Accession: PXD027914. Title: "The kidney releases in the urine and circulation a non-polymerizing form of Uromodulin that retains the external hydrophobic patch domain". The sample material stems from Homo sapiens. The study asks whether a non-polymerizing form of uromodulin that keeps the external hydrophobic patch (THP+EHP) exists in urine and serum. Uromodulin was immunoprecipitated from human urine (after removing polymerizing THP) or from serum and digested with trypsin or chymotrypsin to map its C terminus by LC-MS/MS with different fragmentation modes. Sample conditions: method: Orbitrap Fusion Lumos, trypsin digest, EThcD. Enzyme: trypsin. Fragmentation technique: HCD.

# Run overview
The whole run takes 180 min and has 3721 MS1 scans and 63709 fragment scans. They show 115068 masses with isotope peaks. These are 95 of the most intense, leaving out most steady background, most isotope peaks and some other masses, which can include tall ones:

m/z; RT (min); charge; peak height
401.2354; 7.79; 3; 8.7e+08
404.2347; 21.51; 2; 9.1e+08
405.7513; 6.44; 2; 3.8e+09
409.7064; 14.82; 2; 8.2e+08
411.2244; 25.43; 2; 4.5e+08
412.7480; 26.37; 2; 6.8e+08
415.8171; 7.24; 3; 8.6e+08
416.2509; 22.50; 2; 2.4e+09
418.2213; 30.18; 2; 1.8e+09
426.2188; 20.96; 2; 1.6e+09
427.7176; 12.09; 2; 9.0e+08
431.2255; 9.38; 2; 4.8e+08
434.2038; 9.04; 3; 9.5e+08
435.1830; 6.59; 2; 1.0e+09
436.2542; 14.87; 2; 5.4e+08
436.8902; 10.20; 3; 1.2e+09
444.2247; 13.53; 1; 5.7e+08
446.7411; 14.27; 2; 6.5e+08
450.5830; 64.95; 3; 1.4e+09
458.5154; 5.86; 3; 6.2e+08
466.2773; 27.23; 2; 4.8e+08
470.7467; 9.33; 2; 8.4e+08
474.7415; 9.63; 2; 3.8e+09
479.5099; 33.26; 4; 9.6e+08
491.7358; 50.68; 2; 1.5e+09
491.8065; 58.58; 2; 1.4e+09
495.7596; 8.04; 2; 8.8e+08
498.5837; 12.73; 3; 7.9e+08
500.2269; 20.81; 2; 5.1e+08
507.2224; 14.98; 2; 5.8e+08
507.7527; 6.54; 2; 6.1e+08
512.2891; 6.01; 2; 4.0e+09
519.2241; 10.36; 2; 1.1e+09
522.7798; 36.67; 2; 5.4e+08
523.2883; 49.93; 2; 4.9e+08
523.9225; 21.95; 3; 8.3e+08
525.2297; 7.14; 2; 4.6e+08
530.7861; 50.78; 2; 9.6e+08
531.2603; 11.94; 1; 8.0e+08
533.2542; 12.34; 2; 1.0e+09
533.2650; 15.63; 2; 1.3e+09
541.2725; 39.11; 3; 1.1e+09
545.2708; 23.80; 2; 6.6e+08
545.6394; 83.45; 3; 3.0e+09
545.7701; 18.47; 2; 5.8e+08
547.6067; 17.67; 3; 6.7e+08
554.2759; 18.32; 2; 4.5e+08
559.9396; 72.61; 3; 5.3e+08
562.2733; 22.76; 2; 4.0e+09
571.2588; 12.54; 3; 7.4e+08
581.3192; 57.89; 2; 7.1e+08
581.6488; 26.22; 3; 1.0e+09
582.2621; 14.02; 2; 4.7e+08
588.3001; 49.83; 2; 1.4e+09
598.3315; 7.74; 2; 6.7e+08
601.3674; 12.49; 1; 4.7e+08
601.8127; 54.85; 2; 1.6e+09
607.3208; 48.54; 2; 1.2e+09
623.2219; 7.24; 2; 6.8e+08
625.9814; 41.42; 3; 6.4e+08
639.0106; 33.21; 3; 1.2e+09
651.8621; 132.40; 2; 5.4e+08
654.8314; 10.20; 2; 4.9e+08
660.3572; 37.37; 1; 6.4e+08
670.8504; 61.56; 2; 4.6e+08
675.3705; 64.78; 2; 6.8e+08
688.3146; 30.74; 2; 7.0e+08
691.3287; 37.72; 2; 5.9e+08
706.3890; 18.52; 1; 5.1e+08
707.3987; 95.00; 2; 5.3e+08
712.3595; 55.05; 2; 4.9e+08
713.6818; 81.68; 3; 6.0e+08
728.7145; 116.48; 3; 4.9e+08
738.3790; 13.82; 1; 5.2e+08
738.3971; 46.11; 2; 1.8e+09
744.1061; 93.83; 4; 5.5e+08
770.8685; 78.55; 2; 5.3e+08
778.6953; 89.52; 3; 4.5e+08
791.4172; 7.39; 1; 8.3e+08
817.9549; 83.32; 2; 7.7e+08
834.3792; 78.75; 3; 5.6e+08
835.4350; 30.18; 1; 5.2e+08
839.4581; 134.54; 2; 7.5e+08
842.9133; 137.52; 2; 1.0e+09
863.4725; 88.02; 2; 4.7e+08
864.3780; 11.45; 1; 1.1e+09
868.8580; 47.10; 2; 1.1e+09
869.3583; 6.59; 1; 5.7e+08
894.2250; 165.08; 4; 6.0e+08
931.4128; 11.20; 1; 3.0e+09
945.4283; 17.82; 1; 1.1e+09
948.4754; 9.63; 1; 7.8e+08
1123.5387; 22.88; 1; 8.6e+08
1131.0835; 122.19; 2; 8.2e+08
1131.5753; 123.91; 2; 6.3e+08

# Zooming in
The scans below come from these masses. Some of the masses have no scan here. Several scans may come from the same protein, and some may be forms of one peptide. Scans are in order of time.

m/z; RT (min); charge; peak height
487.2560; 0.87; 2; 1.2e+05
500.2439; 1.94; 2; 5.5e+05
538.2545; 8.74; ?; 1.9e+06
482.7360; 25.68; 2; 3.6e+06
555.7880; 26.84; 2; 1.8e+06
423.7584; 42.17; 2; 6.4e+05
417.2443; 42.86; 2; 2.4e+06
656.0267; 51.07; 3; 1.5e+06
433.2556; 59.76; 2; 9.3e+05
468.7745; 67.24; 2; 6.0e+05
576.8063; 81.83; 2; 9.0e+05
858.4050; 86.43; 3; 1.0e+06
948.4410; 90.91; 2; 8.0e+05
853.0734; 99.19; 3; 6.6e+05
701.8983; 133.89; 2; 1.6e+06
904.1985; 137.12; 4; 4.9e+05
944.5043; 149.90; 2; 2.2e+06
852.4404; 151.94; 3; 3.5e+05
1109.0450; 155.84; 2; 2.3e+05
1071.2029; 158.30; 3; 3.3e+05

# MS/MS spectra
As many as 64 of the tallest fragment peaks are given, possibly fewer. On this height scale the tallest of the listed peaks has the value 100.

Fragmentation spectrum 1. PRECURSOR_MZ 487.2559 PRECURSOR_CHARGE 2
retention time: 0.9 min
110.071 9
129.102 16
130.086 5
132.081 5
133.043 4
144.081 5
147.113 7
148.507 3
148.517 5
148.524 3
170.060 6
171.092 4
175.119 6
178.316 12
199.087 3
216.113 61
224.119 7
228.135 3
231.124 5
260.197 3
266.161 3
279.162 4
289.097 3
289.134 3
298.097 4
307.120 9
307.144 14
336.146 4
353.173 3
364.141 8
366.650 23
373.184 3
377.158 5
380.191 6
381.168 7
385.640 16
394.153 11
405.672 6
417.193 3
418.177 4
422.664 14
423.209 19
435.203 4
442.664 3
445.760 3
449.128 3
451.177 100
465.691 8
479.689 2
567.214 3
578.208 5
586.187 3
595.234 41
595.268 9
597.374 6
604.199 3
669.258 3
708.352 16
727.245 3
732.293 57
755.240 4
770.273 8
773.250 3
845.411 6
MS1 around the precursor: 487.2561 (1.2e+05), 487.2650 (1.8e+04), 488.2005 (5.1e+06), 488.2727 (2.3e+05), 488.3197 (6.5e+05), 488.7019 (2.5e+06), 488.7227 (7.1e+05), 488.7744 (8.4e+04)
Call: KHIC[Carbamidomethyl]PYR
Match confidence: 0.90
From: Carboxypeptidase M (CPM, P14384)
Assigned peaks:
y1: 175.119
y4: 595.268
y5: 708.352
y6: 845.411
y6++: 423.209
b2: 266.161
immonium H: 110.071
immonium C(cam): 133.043

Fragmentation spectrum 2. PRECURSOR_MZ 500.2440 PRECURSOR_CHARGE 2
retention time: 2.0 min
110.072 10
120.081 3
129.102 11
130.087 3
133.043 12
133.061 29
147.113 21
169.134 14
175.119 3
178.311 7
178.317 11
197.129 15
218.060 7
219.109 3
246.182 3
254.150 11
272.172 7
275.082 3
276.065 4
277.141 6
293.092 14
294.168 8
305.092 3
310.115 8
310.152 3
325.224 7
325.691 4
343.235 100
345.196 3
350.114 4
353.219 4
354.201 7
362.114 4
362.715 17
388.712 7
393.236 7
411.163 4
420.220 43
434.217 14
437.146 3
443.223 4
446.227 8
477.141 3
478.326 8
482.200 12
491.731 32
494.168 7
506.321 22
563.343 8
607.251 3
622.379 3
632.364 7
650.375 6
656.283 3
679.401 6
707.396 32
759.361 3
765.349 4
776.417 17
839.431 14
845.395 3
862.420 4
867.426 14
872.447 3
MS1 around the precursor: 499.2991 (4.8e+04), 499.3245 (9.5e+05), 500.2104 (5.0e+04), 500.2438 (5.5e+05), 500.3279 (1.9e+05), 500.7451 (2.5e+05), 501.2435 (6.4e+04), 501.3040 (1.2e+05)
Call: HRVIGSGC[Carbamidomethyl]N
Match confidence: 0.99
From: L-lactate dehydrogenase B chain (LDHB, P07195)
Assigned peaks:
y1: 133.061
y2: 293.092
y3: 350.114
y4: 437.146
y5: 494.168
y6: 607.251
y8: 862.420
b2: 294.168
b3: 393.236
b4: 506.321
b5: 563.343
b6: 650.375
b6++: 325.691
b7: 707.396
b7++: 354.201
b8: 867.426
b8++: 434.217
y2-H2O: 275.082
y2-NH3: 276.065
y5-NH3: 477.141
y8-NH3: 845.395
b2-NH3: 277.141
b6-H2O: 632.364
b7-H2O++: 345.196
a4: 478.326
a6: 622.379
a7: 679.401
a8: 839.431
parent-NH3++: 491.731
int(SGC[Carbamidomethyl]): 305.092
int(GSGC[Carbamidomethyl]): 362.114
immonium H: 110.072
immonium C(cam): 133.043

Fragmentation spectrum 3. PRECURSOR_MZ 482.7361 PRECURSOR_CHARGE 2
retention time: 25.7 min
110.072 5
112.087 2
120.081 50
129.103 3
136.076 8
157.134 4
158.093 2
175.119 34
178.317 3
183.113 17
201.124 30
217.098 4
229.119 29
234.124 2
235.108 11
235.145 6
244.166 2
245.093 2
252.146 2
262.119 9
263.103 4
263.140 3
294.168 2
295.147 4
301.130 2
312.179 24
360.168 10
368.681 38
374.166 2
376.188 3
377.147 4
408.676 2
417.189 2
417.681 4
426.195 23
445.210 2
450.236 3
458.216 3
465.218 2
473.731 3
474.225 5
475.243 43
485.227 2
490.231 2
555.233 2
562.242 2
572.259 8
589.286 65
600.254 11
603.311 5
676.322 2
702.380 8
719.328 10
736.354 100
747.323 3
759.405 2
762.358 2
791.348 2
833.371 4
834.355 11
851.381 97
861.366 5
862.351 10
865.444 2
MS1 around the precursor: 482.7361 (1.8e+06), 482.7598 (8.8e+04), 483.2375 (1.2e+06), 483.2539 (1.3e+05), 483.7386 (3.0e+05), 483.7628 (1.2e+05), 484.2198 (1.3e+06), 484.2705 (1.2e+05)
Call: LDFNYHR
Match confidence: 0.99
From: Carboxypeptidase M (CPM, P14384)
Assigned peaks:
y1: 175.119
y2: 312.179
y3: 475.243
y4: 589.286
y4++: 295.147
y5: 736.354
y5++: 368.681
y6: 851.381
y6++: 426.195
b2: 229.119
b3: 376.188
b4: 490.231
y1-NH3: 158.093
y2-H2O: 294.168
y3-NH3: 458.216
y4-NH3: 572.259
y5-NH3: 719.328
y5-NH3++: 360.168
y6-H2O: 833.371
y6-NH3: 834.355
y6-H2O++: 417.189
y6-NH3++: 417.681
a2: 201.124
parent-H2O++: 473.731
parent-NH3++: 474.225
int(FN-CO): 234.124
int(DF-CO): 235.108
int(FN): 262.119
int(DF): 263.103
int(YH): 301.130
int(DFN): 377.147
int(FNYH): 562.242
immonium H: 110.072
immonium R-NH3: 112.087
immonium F: 120.081
immonium Y: 136.076

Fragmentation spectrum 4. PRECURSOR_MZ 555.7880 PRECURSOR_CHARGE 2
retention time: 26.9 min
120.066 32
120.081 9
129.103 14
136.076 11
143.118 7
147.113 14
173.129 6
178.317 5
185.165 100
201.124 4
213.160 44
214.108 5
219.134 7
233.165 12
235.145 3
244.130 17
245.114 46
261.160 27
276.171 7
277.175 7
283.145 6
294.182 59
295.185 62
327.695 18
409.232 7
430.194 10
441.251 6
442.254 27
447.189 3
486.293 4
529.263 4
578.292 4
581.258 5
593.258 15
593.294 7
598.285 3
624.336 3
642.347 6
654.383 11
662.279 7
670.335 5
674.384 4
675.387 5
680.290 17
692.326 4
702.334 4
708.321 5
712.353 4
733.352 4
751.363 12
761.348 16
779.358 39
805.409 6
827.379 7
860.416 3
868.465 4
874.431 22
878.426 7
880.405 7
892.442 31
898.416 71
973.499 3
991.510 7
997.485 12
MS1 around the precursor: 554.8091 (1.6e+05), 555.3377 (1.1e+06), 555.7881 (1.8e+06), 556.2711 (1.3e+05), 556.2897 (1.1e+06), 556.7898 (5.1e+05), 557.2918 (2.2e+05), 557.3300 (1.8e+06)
Call: IVADKDYSVT
Match confidence: 0.99
From: L-lactate dehydrogenase B chain (LDHB, P07195)
Assigned peaks:
y1: 120.066
y2: 219.134
y6: 712.353
y7: 827.379
y8: 898.416
y9: 997.485
b2: 213.160
b6: 642.347
b7: 805.409
b8: 892.442
b9: 991.510
y2-H2O: 201.124
y8-H2O: 880.405
b6-H2O: 624.336
b8-H2O: 874.431
b9-H2O: 973.499
a2: 185.165
int(DK): 244.130
int(ADKD): 430.194
immonium Y: 136.076

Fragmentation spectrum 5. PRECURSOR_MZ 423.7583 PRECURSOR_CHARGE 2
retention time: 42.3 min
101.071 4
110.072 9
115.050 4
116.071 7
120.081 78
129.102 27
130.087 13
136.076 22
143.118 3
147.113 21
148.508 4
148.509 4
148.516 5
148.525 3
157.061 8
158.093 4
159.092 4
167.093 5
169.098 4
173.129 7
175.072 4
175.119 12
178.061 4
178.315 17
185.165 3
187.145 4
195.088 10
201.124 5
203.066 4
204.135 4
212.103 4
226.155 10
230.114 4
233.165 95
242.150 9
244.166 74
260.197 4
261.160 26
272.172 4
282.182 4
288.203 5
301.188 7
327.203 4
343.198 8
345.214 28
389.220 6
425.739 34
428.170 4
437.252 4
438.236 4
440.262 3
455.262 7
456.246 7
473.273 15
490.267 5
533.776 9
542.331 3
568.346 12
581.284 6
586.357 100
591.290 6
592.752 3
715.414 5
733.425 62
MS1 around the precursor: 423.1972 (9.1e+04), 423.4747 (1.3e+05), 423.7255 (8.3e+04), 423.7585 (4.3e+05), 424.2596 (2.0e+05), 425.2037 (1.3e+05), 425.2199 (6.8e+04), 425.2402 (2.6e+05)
Call: LFLQTPK
Match confidence: 0.99
From: L-lactate dehydrogenase B chain (LDHB, P07195)
Assigned peaks:
y1: 147.113
y2: 244.166
y3: 345.214
y4: 473.273
y5: 586.357
y6: 733.425
b2: 261.160
y1-H2O: 129.102
y1-NH3: 130.087
y2-H2O: 226.155
y3-H2O: 327.203
y4-H2O: 455.262
y4-NH3: 456.246
y5-H2O: 568.346
y6-H2O: 715.414
a2: 233.165
int(QT-H2O): 212.103
int(QT): 230.114
int(LQ): 242.150
int(LQT): 343.198
int(FLQ): 389.220
int(FLQT): 490.267
immonium Q: 101.071
immonium F: 120.081

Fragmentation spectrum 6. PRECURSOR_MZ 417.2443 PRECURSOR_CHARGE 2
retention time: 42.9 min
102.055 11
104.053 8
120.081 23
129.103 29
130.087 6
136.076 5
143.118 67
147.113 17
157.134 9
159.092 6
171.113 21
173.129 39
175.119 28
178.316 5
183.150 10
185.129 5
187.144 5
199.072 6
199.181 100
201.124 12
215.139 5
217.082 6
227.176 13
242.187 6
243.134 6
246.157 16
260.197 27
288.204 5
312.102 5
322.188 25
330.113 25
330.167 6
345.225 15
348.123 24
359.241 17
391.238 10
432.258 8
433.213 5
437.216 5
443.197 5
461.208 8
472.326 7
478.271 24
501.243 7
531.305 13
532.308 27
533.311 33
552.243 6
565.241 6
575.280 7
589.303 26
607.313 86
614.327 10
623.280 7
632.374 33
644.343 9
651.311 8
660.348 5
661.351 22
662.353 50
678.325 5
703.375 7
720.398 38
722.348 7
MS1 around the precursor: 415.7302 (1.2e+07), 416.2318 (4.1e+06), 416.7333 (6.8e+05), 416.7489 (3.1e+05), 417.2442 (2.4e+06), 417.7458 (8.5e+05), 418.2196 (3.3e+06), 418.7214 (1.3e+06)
Call: LIESMLK
Match confidence: 0.99
From: L-lactate dehydrogenase B chain (LDHB, P07195)
Assigned peaks:
y1: 147.113
y2: 260.197
y3: 391.238
y4: 478.271
y5: 607.313
y6: 720.398
b2: 227.176
y1-H2O: 129.103
y1-NH3: 130.087
y2-H2O: 242.187
y5-H2O: 589.303
y6-NH3: 703.375
a2: 199.181
int(ESM-H2O): 330.113
int(IES): 330.167
int(ESM): 348.123
int(IESM): 461.208
immonium E: 102.055
immonium M: 104.053

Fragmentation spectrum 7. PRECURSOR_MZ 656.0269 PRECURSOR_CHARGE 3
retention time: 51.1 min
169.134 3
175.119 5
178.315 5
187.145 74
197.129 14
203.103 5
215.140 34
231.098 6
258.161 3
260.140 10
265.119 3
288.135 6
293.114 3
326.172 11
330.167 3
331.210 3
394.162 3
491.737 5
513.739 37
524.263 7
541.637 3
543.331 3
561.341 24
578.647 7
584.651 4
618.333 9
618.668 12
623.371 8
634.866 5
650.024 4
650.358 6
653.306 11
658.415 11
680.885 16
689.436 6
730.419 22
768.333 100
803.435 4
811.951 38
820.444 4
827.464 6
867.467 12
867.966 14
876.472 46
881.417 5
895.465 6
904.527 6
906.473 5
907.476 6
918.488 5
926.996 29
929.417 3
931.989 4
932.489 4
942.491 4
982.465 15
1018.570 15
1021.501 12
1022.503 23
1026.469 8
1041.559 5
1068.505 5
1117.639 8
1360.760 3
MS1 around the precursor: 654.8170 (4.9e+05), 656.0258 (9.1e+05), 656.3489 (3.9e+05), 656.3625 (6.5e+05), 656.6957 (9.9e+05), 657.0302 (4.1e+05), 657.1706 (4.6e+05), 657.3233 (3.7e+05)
Call: LTEYVDKVNSQKPGFIK
Match confidence: 0.99
From: Polypeptide N-acetylgalactosaminyltransferase 18 (GALNT18, Q6P9A2)
Assigned peaks:
y5: 561.341
y6: 689.436
y8: 904.527
y9: 1018.570
y10: 1117.639
y11++: 623.371
y12: 1360.760
y12++: 680.885
y13++: 730.419
y14++: 811.951
y14+++: 541.637
y15++: 876.472
y15+++: 584.651
y16++: 926.996
y16+++: 618.333
b2: 215.140
y14-NH3++: 803.435
y15-H2O++: 867.467
y15-NH3++: 867.966
y16-NH3++: 918.488
b2-H2O: 197.129
b3-H2O: 326.172
a2: 187.145
parent-H2O+++: 650.024
parent-NH3+++: 650.358
int(TE-CO): 203.103
int(TE): 231.098
int(EY-CO): 265.119
int(EY): 293.114
int(TEY): 394.162
y16+++ isotope: 618.668

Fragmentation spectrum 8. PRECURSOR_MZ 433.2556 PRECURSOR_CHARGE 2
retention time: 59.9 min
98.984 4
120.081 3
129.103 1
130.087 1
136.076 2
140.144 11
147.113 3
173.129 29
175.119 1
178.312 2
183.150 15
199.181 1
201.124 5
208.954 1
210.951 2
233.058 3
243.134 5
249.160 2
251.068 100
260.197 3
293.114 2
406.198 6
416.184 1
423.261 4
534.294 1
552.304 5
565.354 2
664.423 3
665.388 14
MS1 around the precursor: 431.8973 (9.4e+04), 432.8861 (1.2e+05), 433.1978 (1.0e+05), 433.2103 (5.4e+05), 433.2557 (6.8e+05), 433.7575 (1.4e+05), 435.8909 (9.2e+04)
Call: SLIEYIK
Match confidence: 0.99
From: Carboxypeptidase M (CPM, P14384)
Assigned peaks:
y1: 147.113
y2: 260.197
y3: 423.261
y4: 552.304
y5: 665.388
b2: 201.124
y1-H2O: 129.103
y1-NH3: 130.087
y4-H2O: 534.294
a2: 173.129
int(IEY): 406.198
immonium Y: 136.076

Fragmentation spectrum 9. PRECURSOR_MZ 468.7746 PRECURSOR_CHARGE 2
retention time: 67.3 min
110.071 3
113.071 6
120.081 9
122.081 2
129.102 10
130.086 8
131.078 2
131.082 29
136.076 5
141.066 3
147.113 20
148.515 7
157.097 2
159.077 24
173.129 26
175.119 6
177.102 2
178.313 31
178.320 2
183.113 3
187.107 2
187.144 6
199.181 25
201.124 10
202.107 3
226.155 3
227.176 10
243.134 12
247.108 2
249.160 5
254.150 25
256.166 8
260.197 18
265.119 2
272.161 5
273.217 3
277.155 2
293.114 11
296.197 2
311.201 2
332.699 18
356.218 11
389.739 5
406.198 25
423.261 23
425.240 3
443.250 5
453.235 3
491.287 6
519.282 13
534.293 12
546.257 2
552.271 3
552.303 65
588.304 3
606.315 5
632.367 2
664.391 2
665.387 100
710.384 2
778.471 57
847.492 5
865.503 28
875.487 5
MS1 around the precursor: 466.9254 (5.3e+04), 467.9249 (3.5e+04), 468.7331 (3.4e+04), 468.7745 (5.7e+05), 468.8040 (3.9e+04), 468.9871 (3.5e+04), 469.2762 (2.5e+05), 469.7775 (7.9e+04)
Against scan 8, this peptide measures about 71.04 Da heavier. Shared peaks include scan 8's y1, y2, y3, y4 and y5. Moved by the same mass: scan 8's b2 to 272.161 (b3 here).
Call: ASLIEYIK
Match confidence: 0.99
From: Carboxypeptidase M (CPM, P14384)
Assigned peaks:
y1: 147.113
y2: 260.197
y3: 423.261
y4: 552.303
y5: 665.387
y6: 778.471
y6++: 389.739
y7: 865.503
b2: 159.077
b3: 272.161
y1-H2O: 129.102
y1-NH3: 130.086
y4-H2O: 534.293
y7-H2O: 847.492
b2-H2O: 141.066
b3-H2O: 254.150
a2: 131.082
int(SL-CO): 173.129
int(SL-H2O): 183.113
int(LI-CO): 199.181
int(SL): 201.124
int(LI): 227.176
int(IE): 243.134
int(YI-CO): 249.160
int(EY-CO): 265.119
int(YI): 277.155
int(EY): 293.114
int(LIE): 356.218
int(IEY): 406.198
int(SLIE): 443.250
int(LIEY): 519.282
immonium Y: 136.076

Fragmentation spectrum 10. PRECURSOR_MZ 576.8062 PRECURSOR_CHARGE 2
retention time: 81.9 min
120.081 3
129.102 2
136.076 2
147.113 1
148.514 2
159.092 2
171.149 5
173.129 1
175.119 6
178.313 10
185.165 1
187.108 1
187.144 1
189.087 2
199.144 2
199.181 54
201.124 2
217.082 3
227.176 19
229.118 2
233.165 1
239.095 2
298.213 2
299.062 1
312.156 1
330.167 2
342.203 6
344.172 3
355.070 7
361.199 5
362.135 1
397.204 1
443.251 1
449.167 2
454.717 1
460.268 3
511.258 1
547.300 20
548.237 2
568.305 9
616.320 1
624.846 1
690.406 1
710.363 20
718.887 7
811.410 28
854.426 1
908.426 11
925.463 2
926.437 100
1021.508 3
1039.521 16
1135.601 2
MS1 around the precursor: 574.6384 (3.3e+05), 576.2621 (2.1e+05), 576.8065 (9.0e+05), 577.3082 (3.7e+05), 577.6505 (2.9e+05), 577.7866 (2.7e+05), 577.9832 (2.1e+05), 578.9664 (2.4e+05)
Call: LLDTYSVWR
Match confidence: 0.99
From: Nicotinate phosphoribosyltransferase (NAPRT, Q6XQN6)
Assigned peaks:
y1: 175.119
y2: 361.199
y3: 460.268
y4: 547.300
y5: 710.363
y6: 811.410
y7: 926.437
y8: 1039.521
b2: 227.176
b3: 342.203
b4: 443.251
y2-NH3: 344.172
y6-H2O++: 397.204
y7-H2O: 908.426
y7-H2O++: 454.717
y8-H2O: 1021.508
y8-H2O++: 511.258
a2: 199.181
int(SV): 187.108
int(DT-CO): 189.087
int(LD-CO): 201.124
int(DT): 217.082
int(LD): 229.118
int(LDT-H2O): 312.156
int(LDT): 330.167
immonium Y: 136.076
immonium W: 159.092

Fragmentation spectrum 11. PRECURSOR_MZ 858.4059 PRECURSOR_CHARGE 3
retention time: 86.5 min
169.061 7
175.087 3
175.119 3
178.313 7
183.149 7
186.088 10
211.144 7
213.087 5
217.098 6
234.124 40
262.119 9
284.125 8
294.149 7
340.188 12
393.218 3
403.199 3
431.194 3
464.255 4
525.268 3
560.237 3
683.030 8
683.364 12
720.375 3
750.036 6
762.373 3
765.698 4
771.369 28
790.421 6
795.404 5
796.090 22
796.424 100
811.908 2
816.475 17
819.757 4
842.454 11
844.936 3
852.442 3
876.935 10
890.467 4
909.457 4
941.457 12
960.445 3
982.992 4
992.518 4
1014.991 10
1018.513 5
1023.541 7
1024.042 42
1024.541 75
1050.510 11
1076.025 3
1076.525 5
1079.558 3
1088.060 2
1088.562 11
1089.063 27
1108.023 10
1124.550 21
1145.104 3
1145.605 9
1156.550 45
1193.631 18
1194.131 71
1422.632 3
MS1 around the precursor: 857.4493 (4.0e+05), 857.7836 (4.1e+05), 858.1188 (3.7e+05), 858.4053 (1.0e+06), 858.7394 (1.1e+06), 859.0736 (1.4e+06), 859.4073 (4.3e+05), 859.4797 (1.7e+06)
Call: NFPDAFEYN[Deamidated]NVSRQPETVAVM[Oxidation]K
Match confidence: 0.50
Other candidates: NFPDAFEYNN[Deamidated]VSRQPETVAVM[Oxidation]K (prob. 0.45)
Too few site-determining ions to place the modification firmly.
From: Carboxypeptidase M (CPM, P14384)
Assigned peaks (first sequence):
y2: 294.149
y3: 393.218
y4: 464.255
y8: 890.467
y14++: 795.404
y15++: 876.935
y16++: 941.457
y17++: 1014.991
y18++: 1050.510
y19++: 1108.023
y20++: 1156.550
y20+++: 771.369
b2: 262.119
y15-CH4SO++: 844.936
y16-CH4SO++: 909.457
y17-CH4SO++: 982.992
y18-CH4SO++: 1018.513
y19-CH4SO++: 1076.025
y20-CH4SO++: 1124.550
a2: 234.124
int(PDA): 284.125
int(FPDA): 431.194
int(PDAFE): 560.237
y19-CH4SO++ isotope: 1076.525

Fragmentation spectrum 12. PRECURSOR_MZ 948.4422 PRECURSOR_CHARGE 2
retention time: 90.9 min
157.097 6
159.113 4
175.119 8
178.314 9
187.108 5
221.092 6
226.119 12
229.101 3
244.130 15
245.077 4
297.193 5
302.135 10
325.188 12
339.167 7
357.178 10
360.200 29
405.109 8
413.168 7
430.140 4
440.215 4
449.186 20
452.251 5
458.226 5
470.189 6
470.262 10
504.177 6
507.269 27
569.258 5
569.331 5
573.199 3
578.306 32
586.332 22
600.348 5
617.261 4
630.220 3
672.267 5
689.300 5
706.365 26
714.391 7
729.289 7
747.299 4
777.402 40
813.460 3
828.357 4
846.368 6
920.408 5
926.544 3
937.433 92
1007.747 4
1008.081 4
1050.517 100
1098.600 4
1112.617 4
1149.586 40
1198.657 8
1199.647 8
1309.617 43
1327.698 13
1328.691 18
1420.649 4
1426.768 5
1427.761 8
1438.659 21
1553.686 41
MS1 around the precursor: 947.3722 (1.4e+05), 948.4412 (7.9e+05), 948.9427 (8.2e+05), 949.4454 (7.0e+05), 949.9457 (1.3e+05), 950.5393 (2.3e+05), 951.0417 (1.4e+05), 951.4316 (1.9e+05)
Call: GVSVDEC[Carbamidomethyl]VLC[Carbamidomethyl]AQAFGQR
Match confidence: 0.99
From: Formimidoyltransferase-cyclodeaminase (FTCD, O95954)
Assigned peaks:
y1: 175.119
y3: 360.200
y4: 507.269
y5: 578.306
y6: 706.365
y7: 777.402
y8: 937.433
y9: 1050.517
y10: 1149.586
y11: 1309.617
y12: 1438.659
y13: 1553.686
b2: 157.097
b3: 244.130
b5: 458.226
b7: 747.299
b8: 846.368
y8-NH3: 920.408
y12-H2O: 1420.649
b3-H2O: 226.119
b4-H2O: 325.188
b5-H2O: 440.215
b6-H2O: 569.258
b7-H2O: 729.289
b8-H2O: 828.357
int(VS-CO): 159.113
int(VS): 187.108
int(DE): 245.077
int(SVD): 302.135
int(DEC[Carbamidomethyl]): 405.109
int(VDEC[Carbamidomethyl]): 504.177

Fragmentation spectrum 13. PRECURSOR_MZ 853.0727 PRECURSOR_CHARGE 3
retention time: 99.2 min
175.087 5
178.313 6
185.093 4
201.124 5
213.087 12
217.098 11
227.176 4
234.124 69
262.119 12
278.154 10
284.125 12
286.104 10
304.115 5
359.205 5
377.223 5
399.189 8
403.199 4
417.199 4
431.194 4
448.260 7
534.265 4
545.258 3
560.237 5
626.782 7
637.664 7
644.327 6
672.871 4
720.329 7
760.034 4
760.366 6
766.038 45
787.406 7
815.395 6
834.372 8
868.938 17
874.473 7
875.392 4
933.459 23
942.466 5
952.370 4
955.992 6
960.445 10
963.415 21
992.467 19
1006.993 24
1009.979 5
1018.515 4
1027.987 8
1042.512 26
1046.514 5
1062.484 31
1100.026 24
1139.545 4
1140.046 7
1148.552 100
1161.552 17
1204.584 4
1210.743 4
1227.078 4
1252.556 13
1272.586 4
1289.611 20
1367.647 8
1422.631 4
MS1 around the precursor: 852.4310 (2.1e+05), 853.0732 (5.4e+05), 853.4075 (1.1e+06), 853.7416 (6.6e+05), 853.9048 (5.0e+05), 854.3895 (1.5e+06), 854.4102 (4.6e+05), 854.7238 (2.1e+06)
Call: NFPDAFEYNN[Deamidated]VSRQPETVAVMK
Match confidence: 0.55
Other candidates: NFPDAFEYN[Deamidated]NVSRQPETVAVMK (prob. 0.40)
Too few site-determining ions to place the modification firmly.
From: Carboxypeptidase M (CPM, P14384)
Assigned peaks (first sequence):
y2: 278.154
y3: 377.223
y4: 448.260
y8: 874.473
y12++: 672.871
y14++: 787.406
y15++: 868.938
y16++: 933.459
y17++: 1006.993
y18++: 1042.512
y19++: 1100.026
y20++: 1148.552
y20+++: 766.038
b2: 262.119
y20-H2O++: 1139.545
y20-NH3++: 1140.046
a2: 234.124
int(PD-CO): 185.093
int(TV): 201.124
int(PD): 213.087
int(PDA): 284.125
int(FPDA): 431.194
int(PDAFE): 560.237

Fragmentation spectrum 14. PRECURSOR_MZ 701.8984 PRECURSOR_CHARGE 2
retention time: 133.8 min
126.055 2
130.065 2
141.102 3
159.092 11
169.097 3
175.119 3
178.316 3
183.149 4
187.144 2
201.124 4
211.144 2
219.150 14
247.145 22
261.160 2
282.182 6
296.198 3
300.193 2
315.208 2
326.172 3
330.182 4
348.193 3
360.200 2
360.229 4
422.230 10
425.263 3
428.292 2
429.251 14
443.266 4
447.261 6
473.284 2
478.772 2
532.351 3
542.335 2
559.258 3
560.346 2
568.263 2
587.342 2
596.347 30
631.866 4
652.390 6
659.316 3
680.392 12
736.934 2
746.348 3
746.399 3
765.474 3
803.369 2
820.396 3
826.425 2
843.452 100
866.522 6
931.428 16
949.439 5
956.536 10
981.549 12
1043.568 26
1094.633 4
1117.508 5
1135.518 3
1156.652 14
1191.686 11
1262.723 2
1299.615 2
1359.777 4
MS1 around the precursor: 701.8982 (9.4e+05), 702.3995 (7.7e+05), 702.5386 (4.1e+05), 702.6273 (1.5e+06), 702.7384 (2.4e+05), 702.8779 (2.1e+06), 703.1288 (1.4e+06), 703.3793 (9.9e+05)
Call: VFLSLPC[Carbamidomethyl]ILNAR
Match confidence: 0.99
From: L-lactate dehydrogenase B chain (LDHB, P07195)
Assigned peaks:
y1: 175.119
y3: 360.200
y4: 473.284
y6: 746.399
y7: 843.452
y7++: 422.230
y8: 956.536
y8++: 478.772
y9: 1043.568
y10: 1156.652
b2: 247.145
b3: 360.229
b4: 447.261
b5: 560.346
y7-NH3: 826.425
b4-H2O: 429.251
b5-H2O: 542.335
a2: 219.150
a5: 532.351
int(LP-CO): 183.149
int(LS): 201.124
int(LP): 211.144
int(FL): 261.160
int(FLS-H2O): 330.182
int(FLS): 348.193

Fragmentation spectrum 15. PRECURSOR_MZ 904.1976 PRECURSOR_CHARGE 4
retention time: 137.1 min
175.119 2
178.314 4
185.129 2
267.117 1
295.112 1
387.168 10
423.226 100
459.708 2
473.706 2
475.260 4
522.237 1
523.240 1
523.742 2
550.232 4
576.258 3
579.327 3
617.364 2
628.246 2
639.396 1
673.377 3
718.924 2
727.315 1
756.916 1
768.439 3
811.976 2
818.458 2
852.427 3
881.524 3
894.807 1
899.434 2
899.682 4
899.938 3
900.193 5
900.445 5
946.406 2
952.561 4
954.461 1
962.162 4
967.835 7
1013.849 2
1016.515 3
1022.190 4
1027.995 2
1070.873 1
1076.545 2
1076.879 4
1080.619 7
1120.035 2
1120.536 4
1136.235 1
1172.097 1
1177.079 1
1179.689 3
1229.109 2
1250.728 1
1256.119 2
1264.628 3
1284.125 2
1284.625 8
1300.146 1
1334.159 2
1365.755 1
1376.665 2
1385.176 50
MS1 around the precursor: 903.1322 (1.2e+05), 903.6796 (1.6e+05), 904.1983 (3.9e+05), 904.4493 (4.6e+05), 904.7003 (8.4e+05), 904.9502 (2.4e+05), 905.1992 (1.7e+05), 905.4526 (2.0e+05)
Call: [Gln->pyro-Glu]-QFQYYGYNAYLSDRLPLDRPLPDLRPSGC[Carbamidomethyl]R
Match confidence: 0.90
From: Polypeptide N-acetylgalactosaminyltransferase 18 (GALNT18, Q6P9A2)
Assigned peaks:
y1: 175.119
y5: 576.258
y7++: 423.226
y12+++: 475.260
y17+++: 673.377
y25+++: 967.835
y26+++: 1022.190
y27+++: 1076.545
b3: 387.168
b4: 550.232
b23++: 1385.176
b23-NH3++: 1376.665
a4: 522.237
parent-NH3++++: 899.938
int(PLDRP): 579.327
parent-NH3++++ isotope: 900.193
parent-NH3++++ 2nd isotope: 900.445
y27+++ isotope: 1076.879

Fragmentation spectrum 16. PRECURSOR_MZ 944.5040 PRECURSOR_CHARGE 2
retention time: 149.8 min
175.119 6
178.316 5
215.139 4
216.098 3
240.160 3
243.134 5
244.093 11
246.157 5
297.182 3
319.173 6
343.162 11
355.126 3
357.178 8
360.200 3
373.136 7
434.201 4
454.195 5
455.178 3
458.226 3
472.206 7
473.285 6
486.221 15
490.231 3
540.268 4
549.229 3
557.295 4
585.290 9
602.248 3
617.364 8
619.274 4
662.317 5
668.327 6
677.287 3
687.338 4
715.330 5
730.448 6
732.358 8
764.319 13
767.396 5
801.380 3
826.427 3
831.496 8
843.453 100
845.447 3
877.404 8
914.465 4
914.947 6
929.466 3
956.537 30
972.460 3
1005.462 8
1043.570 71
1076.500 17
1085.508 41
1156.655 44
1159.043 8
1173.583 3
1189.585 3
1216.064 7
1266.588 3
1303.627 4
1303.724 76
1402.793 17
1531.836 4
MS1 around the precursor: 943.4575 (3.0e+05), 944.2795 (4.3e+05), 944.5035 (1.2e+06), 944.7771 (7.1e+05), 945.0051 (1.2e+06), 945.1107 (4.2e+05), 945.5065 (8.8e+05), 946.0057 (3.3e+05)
Against scan 14, this peptide measures about 485.21 Da heavier. Recurring here: that scan's y1, y3, y4, y7, y8, y9 and y10. Moved by the same mass: scan 14's b2 to 732.358 (b6 here), b3 to 845.447 (b7 here).
Call: IENEVFLSLPC[Carbamidomethyl]ILNAR
Match confidence: 0.99
From: L-lactate dehydrogenase B chain (LDHB, P07195)
Assigned peaks:
y1: 175.119
y2: 246.157
y3: 360.200
y4: 473.285
y7: 843.453
y8: 956.537
y9: 1043.570
y10: 1156.655
y11: 1303.724
y12: 1402.793
y13: 1531.836
b2: 243.134
b3: 357.178
b4: 486.221
b5: 585.290
b6: 732.358
b7: 845.447
y7-NH3: 826.427
b6-NH3: 715.330
b8-H2O: 914.465
a2: 215.139
a4: 458.226
a5: 557.295
int(EN-CO): 216.098
int(EN): 244.093
int(NEV): 343.162
int(ENE-H2O): 355.126
int(ENE): 373.136
int(ENEV): 472.206
int(NEVF): 490.231

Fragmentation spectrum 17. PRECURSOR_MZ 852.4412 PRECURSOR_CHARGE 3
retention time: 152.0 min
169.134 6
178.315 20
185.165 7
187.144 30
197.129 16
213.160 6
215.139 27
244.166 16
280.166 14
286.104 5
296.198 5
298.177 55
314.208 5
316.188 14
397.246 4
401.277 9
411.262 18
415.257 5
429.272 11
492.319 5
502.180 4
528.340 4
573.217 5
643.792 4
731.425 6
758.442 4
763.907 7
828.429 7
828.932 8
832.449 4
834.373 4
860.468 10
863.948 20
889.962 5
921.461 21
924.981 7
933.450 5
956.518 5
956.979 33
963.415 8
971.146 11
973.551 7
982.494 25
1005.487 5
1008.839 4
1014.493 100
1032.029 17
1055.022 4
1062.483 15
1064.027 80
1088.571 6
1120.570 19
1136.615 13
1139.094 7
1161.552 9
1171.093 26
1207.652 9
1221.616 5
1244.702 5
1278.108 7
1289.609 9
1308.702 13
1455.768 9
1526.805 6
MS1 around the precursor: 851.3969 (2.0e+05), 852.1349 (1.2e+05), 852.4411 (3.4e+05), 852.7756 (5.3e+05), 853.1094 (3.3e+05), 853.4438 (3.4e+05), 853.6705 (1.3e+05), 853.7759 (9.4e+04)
Call: LTTLVDADAEAFTAYLEAM[Oxidation]RLPK
Match confidence: 0.99
From: Formimidoyltransferase-cyclodeaminase (FTCD, O95954)
Assigned peaks:
y2: 244.166
y6: 731.425
y7: 860.468
y8: 973.551
y9: 1136.615
y10: 1207.652
y11: 1308.702
y12: 1455.768
y13: 1526.805
y13++: 763.907
y14++: 828.429
y15++: 863.948
y16++: 921.461
y17++: 956.979
y18++: 1014.493
y19++: 1064.027
y20++: 1120.570
y21++: 1171.093
y22++: 1221.616
b2: 215.139
b3: 316.188
b4: 429.272
b5: 528.340
y8-NH3: 956.518
y11-CH4SO: 1244.702
y17-CH4SO++: 924.981
y18-CH4SO++: 982.494
y18-H2O++: 1005.487
y19-CH4SO++: 1032.029
y19-H2O++: 1055.022
y20-CH4SO++: 1088.571
y21-CH4SO++: 1139.094
b2-H2O: 197.129
b3-H2O: 298.177
b4-H2O: 411.262
a2: 187.144
a4: 401.277
int(LV-CO): 185.165
int(LV): 213.160
int(TLV-H2O): 296.198
int(TLV): 314.208
int(TTLV): 415.257
y14++ isotope: 828.932

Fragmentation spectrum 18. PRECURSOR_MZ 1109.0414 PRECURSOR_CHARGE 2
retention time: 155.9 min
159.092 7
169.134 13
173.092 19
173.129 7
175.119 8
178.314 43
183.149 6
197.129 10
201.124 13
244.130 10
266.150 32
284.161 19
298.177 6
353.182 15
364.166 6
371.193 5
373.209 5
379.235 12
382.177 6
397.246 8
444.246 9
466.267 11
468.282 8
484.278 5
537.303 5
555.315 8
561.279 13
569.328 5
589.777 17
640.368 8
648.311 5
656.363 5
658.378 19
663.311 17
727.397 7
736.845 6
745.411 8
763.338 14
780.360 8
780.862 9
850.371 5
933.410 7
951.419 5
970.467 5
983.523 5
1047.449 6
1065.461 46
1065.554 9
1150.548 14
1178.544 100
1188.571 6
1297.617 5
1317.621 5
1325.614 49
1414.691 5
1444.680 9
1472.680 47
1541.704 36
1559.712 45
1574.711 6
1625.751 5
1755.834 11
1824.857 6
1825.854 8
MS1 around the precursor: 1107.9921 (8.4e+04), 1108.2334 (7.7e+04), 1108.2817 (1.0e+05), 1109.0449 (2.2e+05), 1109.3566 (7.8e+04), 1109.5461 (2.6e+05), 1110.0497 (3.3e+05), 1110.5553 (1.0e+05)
Call: LTTLVDADAEAFTAYLEAM[Oxidation]R
Match confidence: 0.90
From: Formimidoyltransferase-cyclodeaminase (FTCD, O95954)
Assigned peaks:
y1: 175.119
y8: 970.467
y10: 1188.571
y11: 1317.621
y14: 1574.711
y6-H2O: 780.360
y15-CH4SO: 1625.751
b2-H2O: 197.129
b3-H2O: 298.177

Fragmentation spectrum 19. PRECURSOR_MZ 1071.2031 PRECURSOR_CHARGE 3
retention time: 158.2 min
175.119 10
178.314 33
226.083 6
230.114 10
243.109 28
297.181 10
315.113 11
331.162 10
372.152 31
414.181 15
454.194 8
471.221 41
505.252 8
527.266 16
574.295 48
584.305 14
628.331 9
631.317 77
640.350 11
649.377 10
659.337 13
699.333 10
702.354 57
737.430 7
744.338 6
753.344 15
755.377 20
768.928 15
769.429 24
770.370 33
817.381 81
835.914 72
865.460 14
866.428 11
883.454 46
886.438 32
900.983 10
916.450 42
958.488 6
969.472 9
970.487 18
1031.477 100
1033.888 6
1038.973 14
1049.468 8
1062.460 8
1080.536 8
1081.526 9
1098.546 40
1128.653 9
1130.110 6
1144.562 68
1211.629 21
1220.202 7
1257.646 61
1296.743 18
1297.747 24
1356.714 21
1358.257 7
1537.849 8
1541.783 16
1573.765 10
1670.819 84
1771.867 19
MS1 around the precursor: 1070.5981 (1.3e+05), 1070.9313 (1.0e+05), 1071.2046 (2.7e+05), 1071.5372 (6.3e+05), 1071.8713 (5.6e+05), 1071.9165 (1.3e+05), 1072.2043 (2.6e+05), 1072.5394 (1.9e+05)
Call: NQEVIDAISGAITQTPGC[Carbamidomethyl]VLLDVDAGPSTNR
Match confidence: 0.99
From: Formimidoyltransferase-cyclodeaminase (FTCD, O95954)
Assigned peaks:
y1: 175.119
y5: 574.295
y6: 631.317
y7: 702.354
y8: 817.381
y9: 916.450
y10: 1031.477
y11: 1144.562
y12: 1257.646
y13: 1356.714
y15: 1573.765
y16: 1670.819
y16++: 835.914
y17: 1771.867
y17++: 886.438
b2: 243.109
b3: 372.152
b4: 471.221
b5: 584.305
b6: 699.333
b7: 770.370
b8: 883.454
b9: 970.487
b11: 1098.546
b12: 1211.629
b15: 1541.783
b2-NH3: 226.083
b4-NH3: 454.194
b7-NH3: 753.344
b8-NH3: 866.428
b11-H2O: 1080.536
b11-NH3: 1081.526
int(TQ): 230.114
int(PGC[Carbamidomethyl]): 315.113
int(TQT): 331.162
int(PGC[Carbamidomethyl]V): 414.181
int(PGC[Carbamidomethyl]VL): 527.266
int(PGC[Carbamidomethyl]VLL): 640.350

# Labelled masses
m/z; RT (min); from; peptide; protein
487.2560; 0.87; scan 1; KHIC[Carbamidomethyl]PYR; CPM
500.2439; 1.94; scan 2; HRVIGSGC[Carbamidomethyl]N; LDHB
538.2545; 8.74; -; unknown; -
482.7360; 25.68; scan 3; LDFNYHR; CPM
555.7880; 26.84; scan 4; IVADKDYSVT; LDHB
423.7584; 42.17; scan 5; LFLQTPK; LDHB
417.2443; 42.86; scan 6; LIESMLK; LDHB
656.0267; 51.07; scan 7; LTEYVDKVNSQKPGFIK; GALNT18
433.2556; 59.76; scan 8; SLIEYIK; CPM
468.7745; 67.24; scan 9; ASLIEYIK; CPM
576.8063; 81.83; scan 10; LLDTYSVWR; NAPRT
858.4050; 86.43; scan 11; NFPDAFEYN[Deamidated]NVSRQPETVAVM[Oxidation]K (site uncertain); CPM
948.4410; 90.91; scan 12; GVSVDEC[Carbamidomethyl]VLC[Carbamidomethyl]AQAFGQR; FTCD
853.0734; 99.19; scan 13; NFPDAFEYNN[Deamidated]VSRQPETVAVMK (site uncertain); CPM
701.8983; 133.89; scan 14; VFLSLPC[Carbamidomethyl]ILNAR; LDHB
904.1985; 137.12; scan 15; [Gln->pyro-Glu]-QFQYYGYNAYLSDRLPLDRPLPDLRPSGC[Carbamidomethyl]R; GALNT18
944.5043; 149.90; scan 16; IENEVFLSLPC[Carbamidomethyl]ILNAR; LDHB
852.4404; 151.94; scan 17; LTTLVDADAEAFTAYLEAM[Oxidation]RLPK; FTCD
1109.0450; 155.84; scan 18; LTTLVDADAEAFTAYLEAM[Oxidation]R; FTCD
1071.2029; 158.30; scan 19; NQEVIDAISGAITQTPGC[Carbamidomethyl]VLLDVDAGPSTNR; FTCD

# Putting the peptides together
- Scans 1, 3, 8, 9, 11 and 13: 5 peptides of Carboxypeptidase M (CPM, P14384). These scans cover residues 18-24, 155-176, 302-309 and 338-344 of its 443 residues.
- Scans 2, 4, 5, 6, 14 and 16: 6 peptides of L-lactate dehydrogenase B chain (LDHB, P07195). These scans cover residues 71-87, 157-165, 260-266 and 284-299 of its 334 residues.
- Scans 7 and 15: 2 peptides of Polypeptide N-acetylgalactosaminyltransferase 18 (GALNT18, Q6P9A2). These scans cover residues 116-145 and 205-221 of its 607 residues.
- Scans 12, 17, 18 and 19: 4 peptides of Formimidoyltransferase-cyclodeaminase (FTCD, O95954). These scans cover residues 16-46, 98-114 and 405-427 of its 541 residues.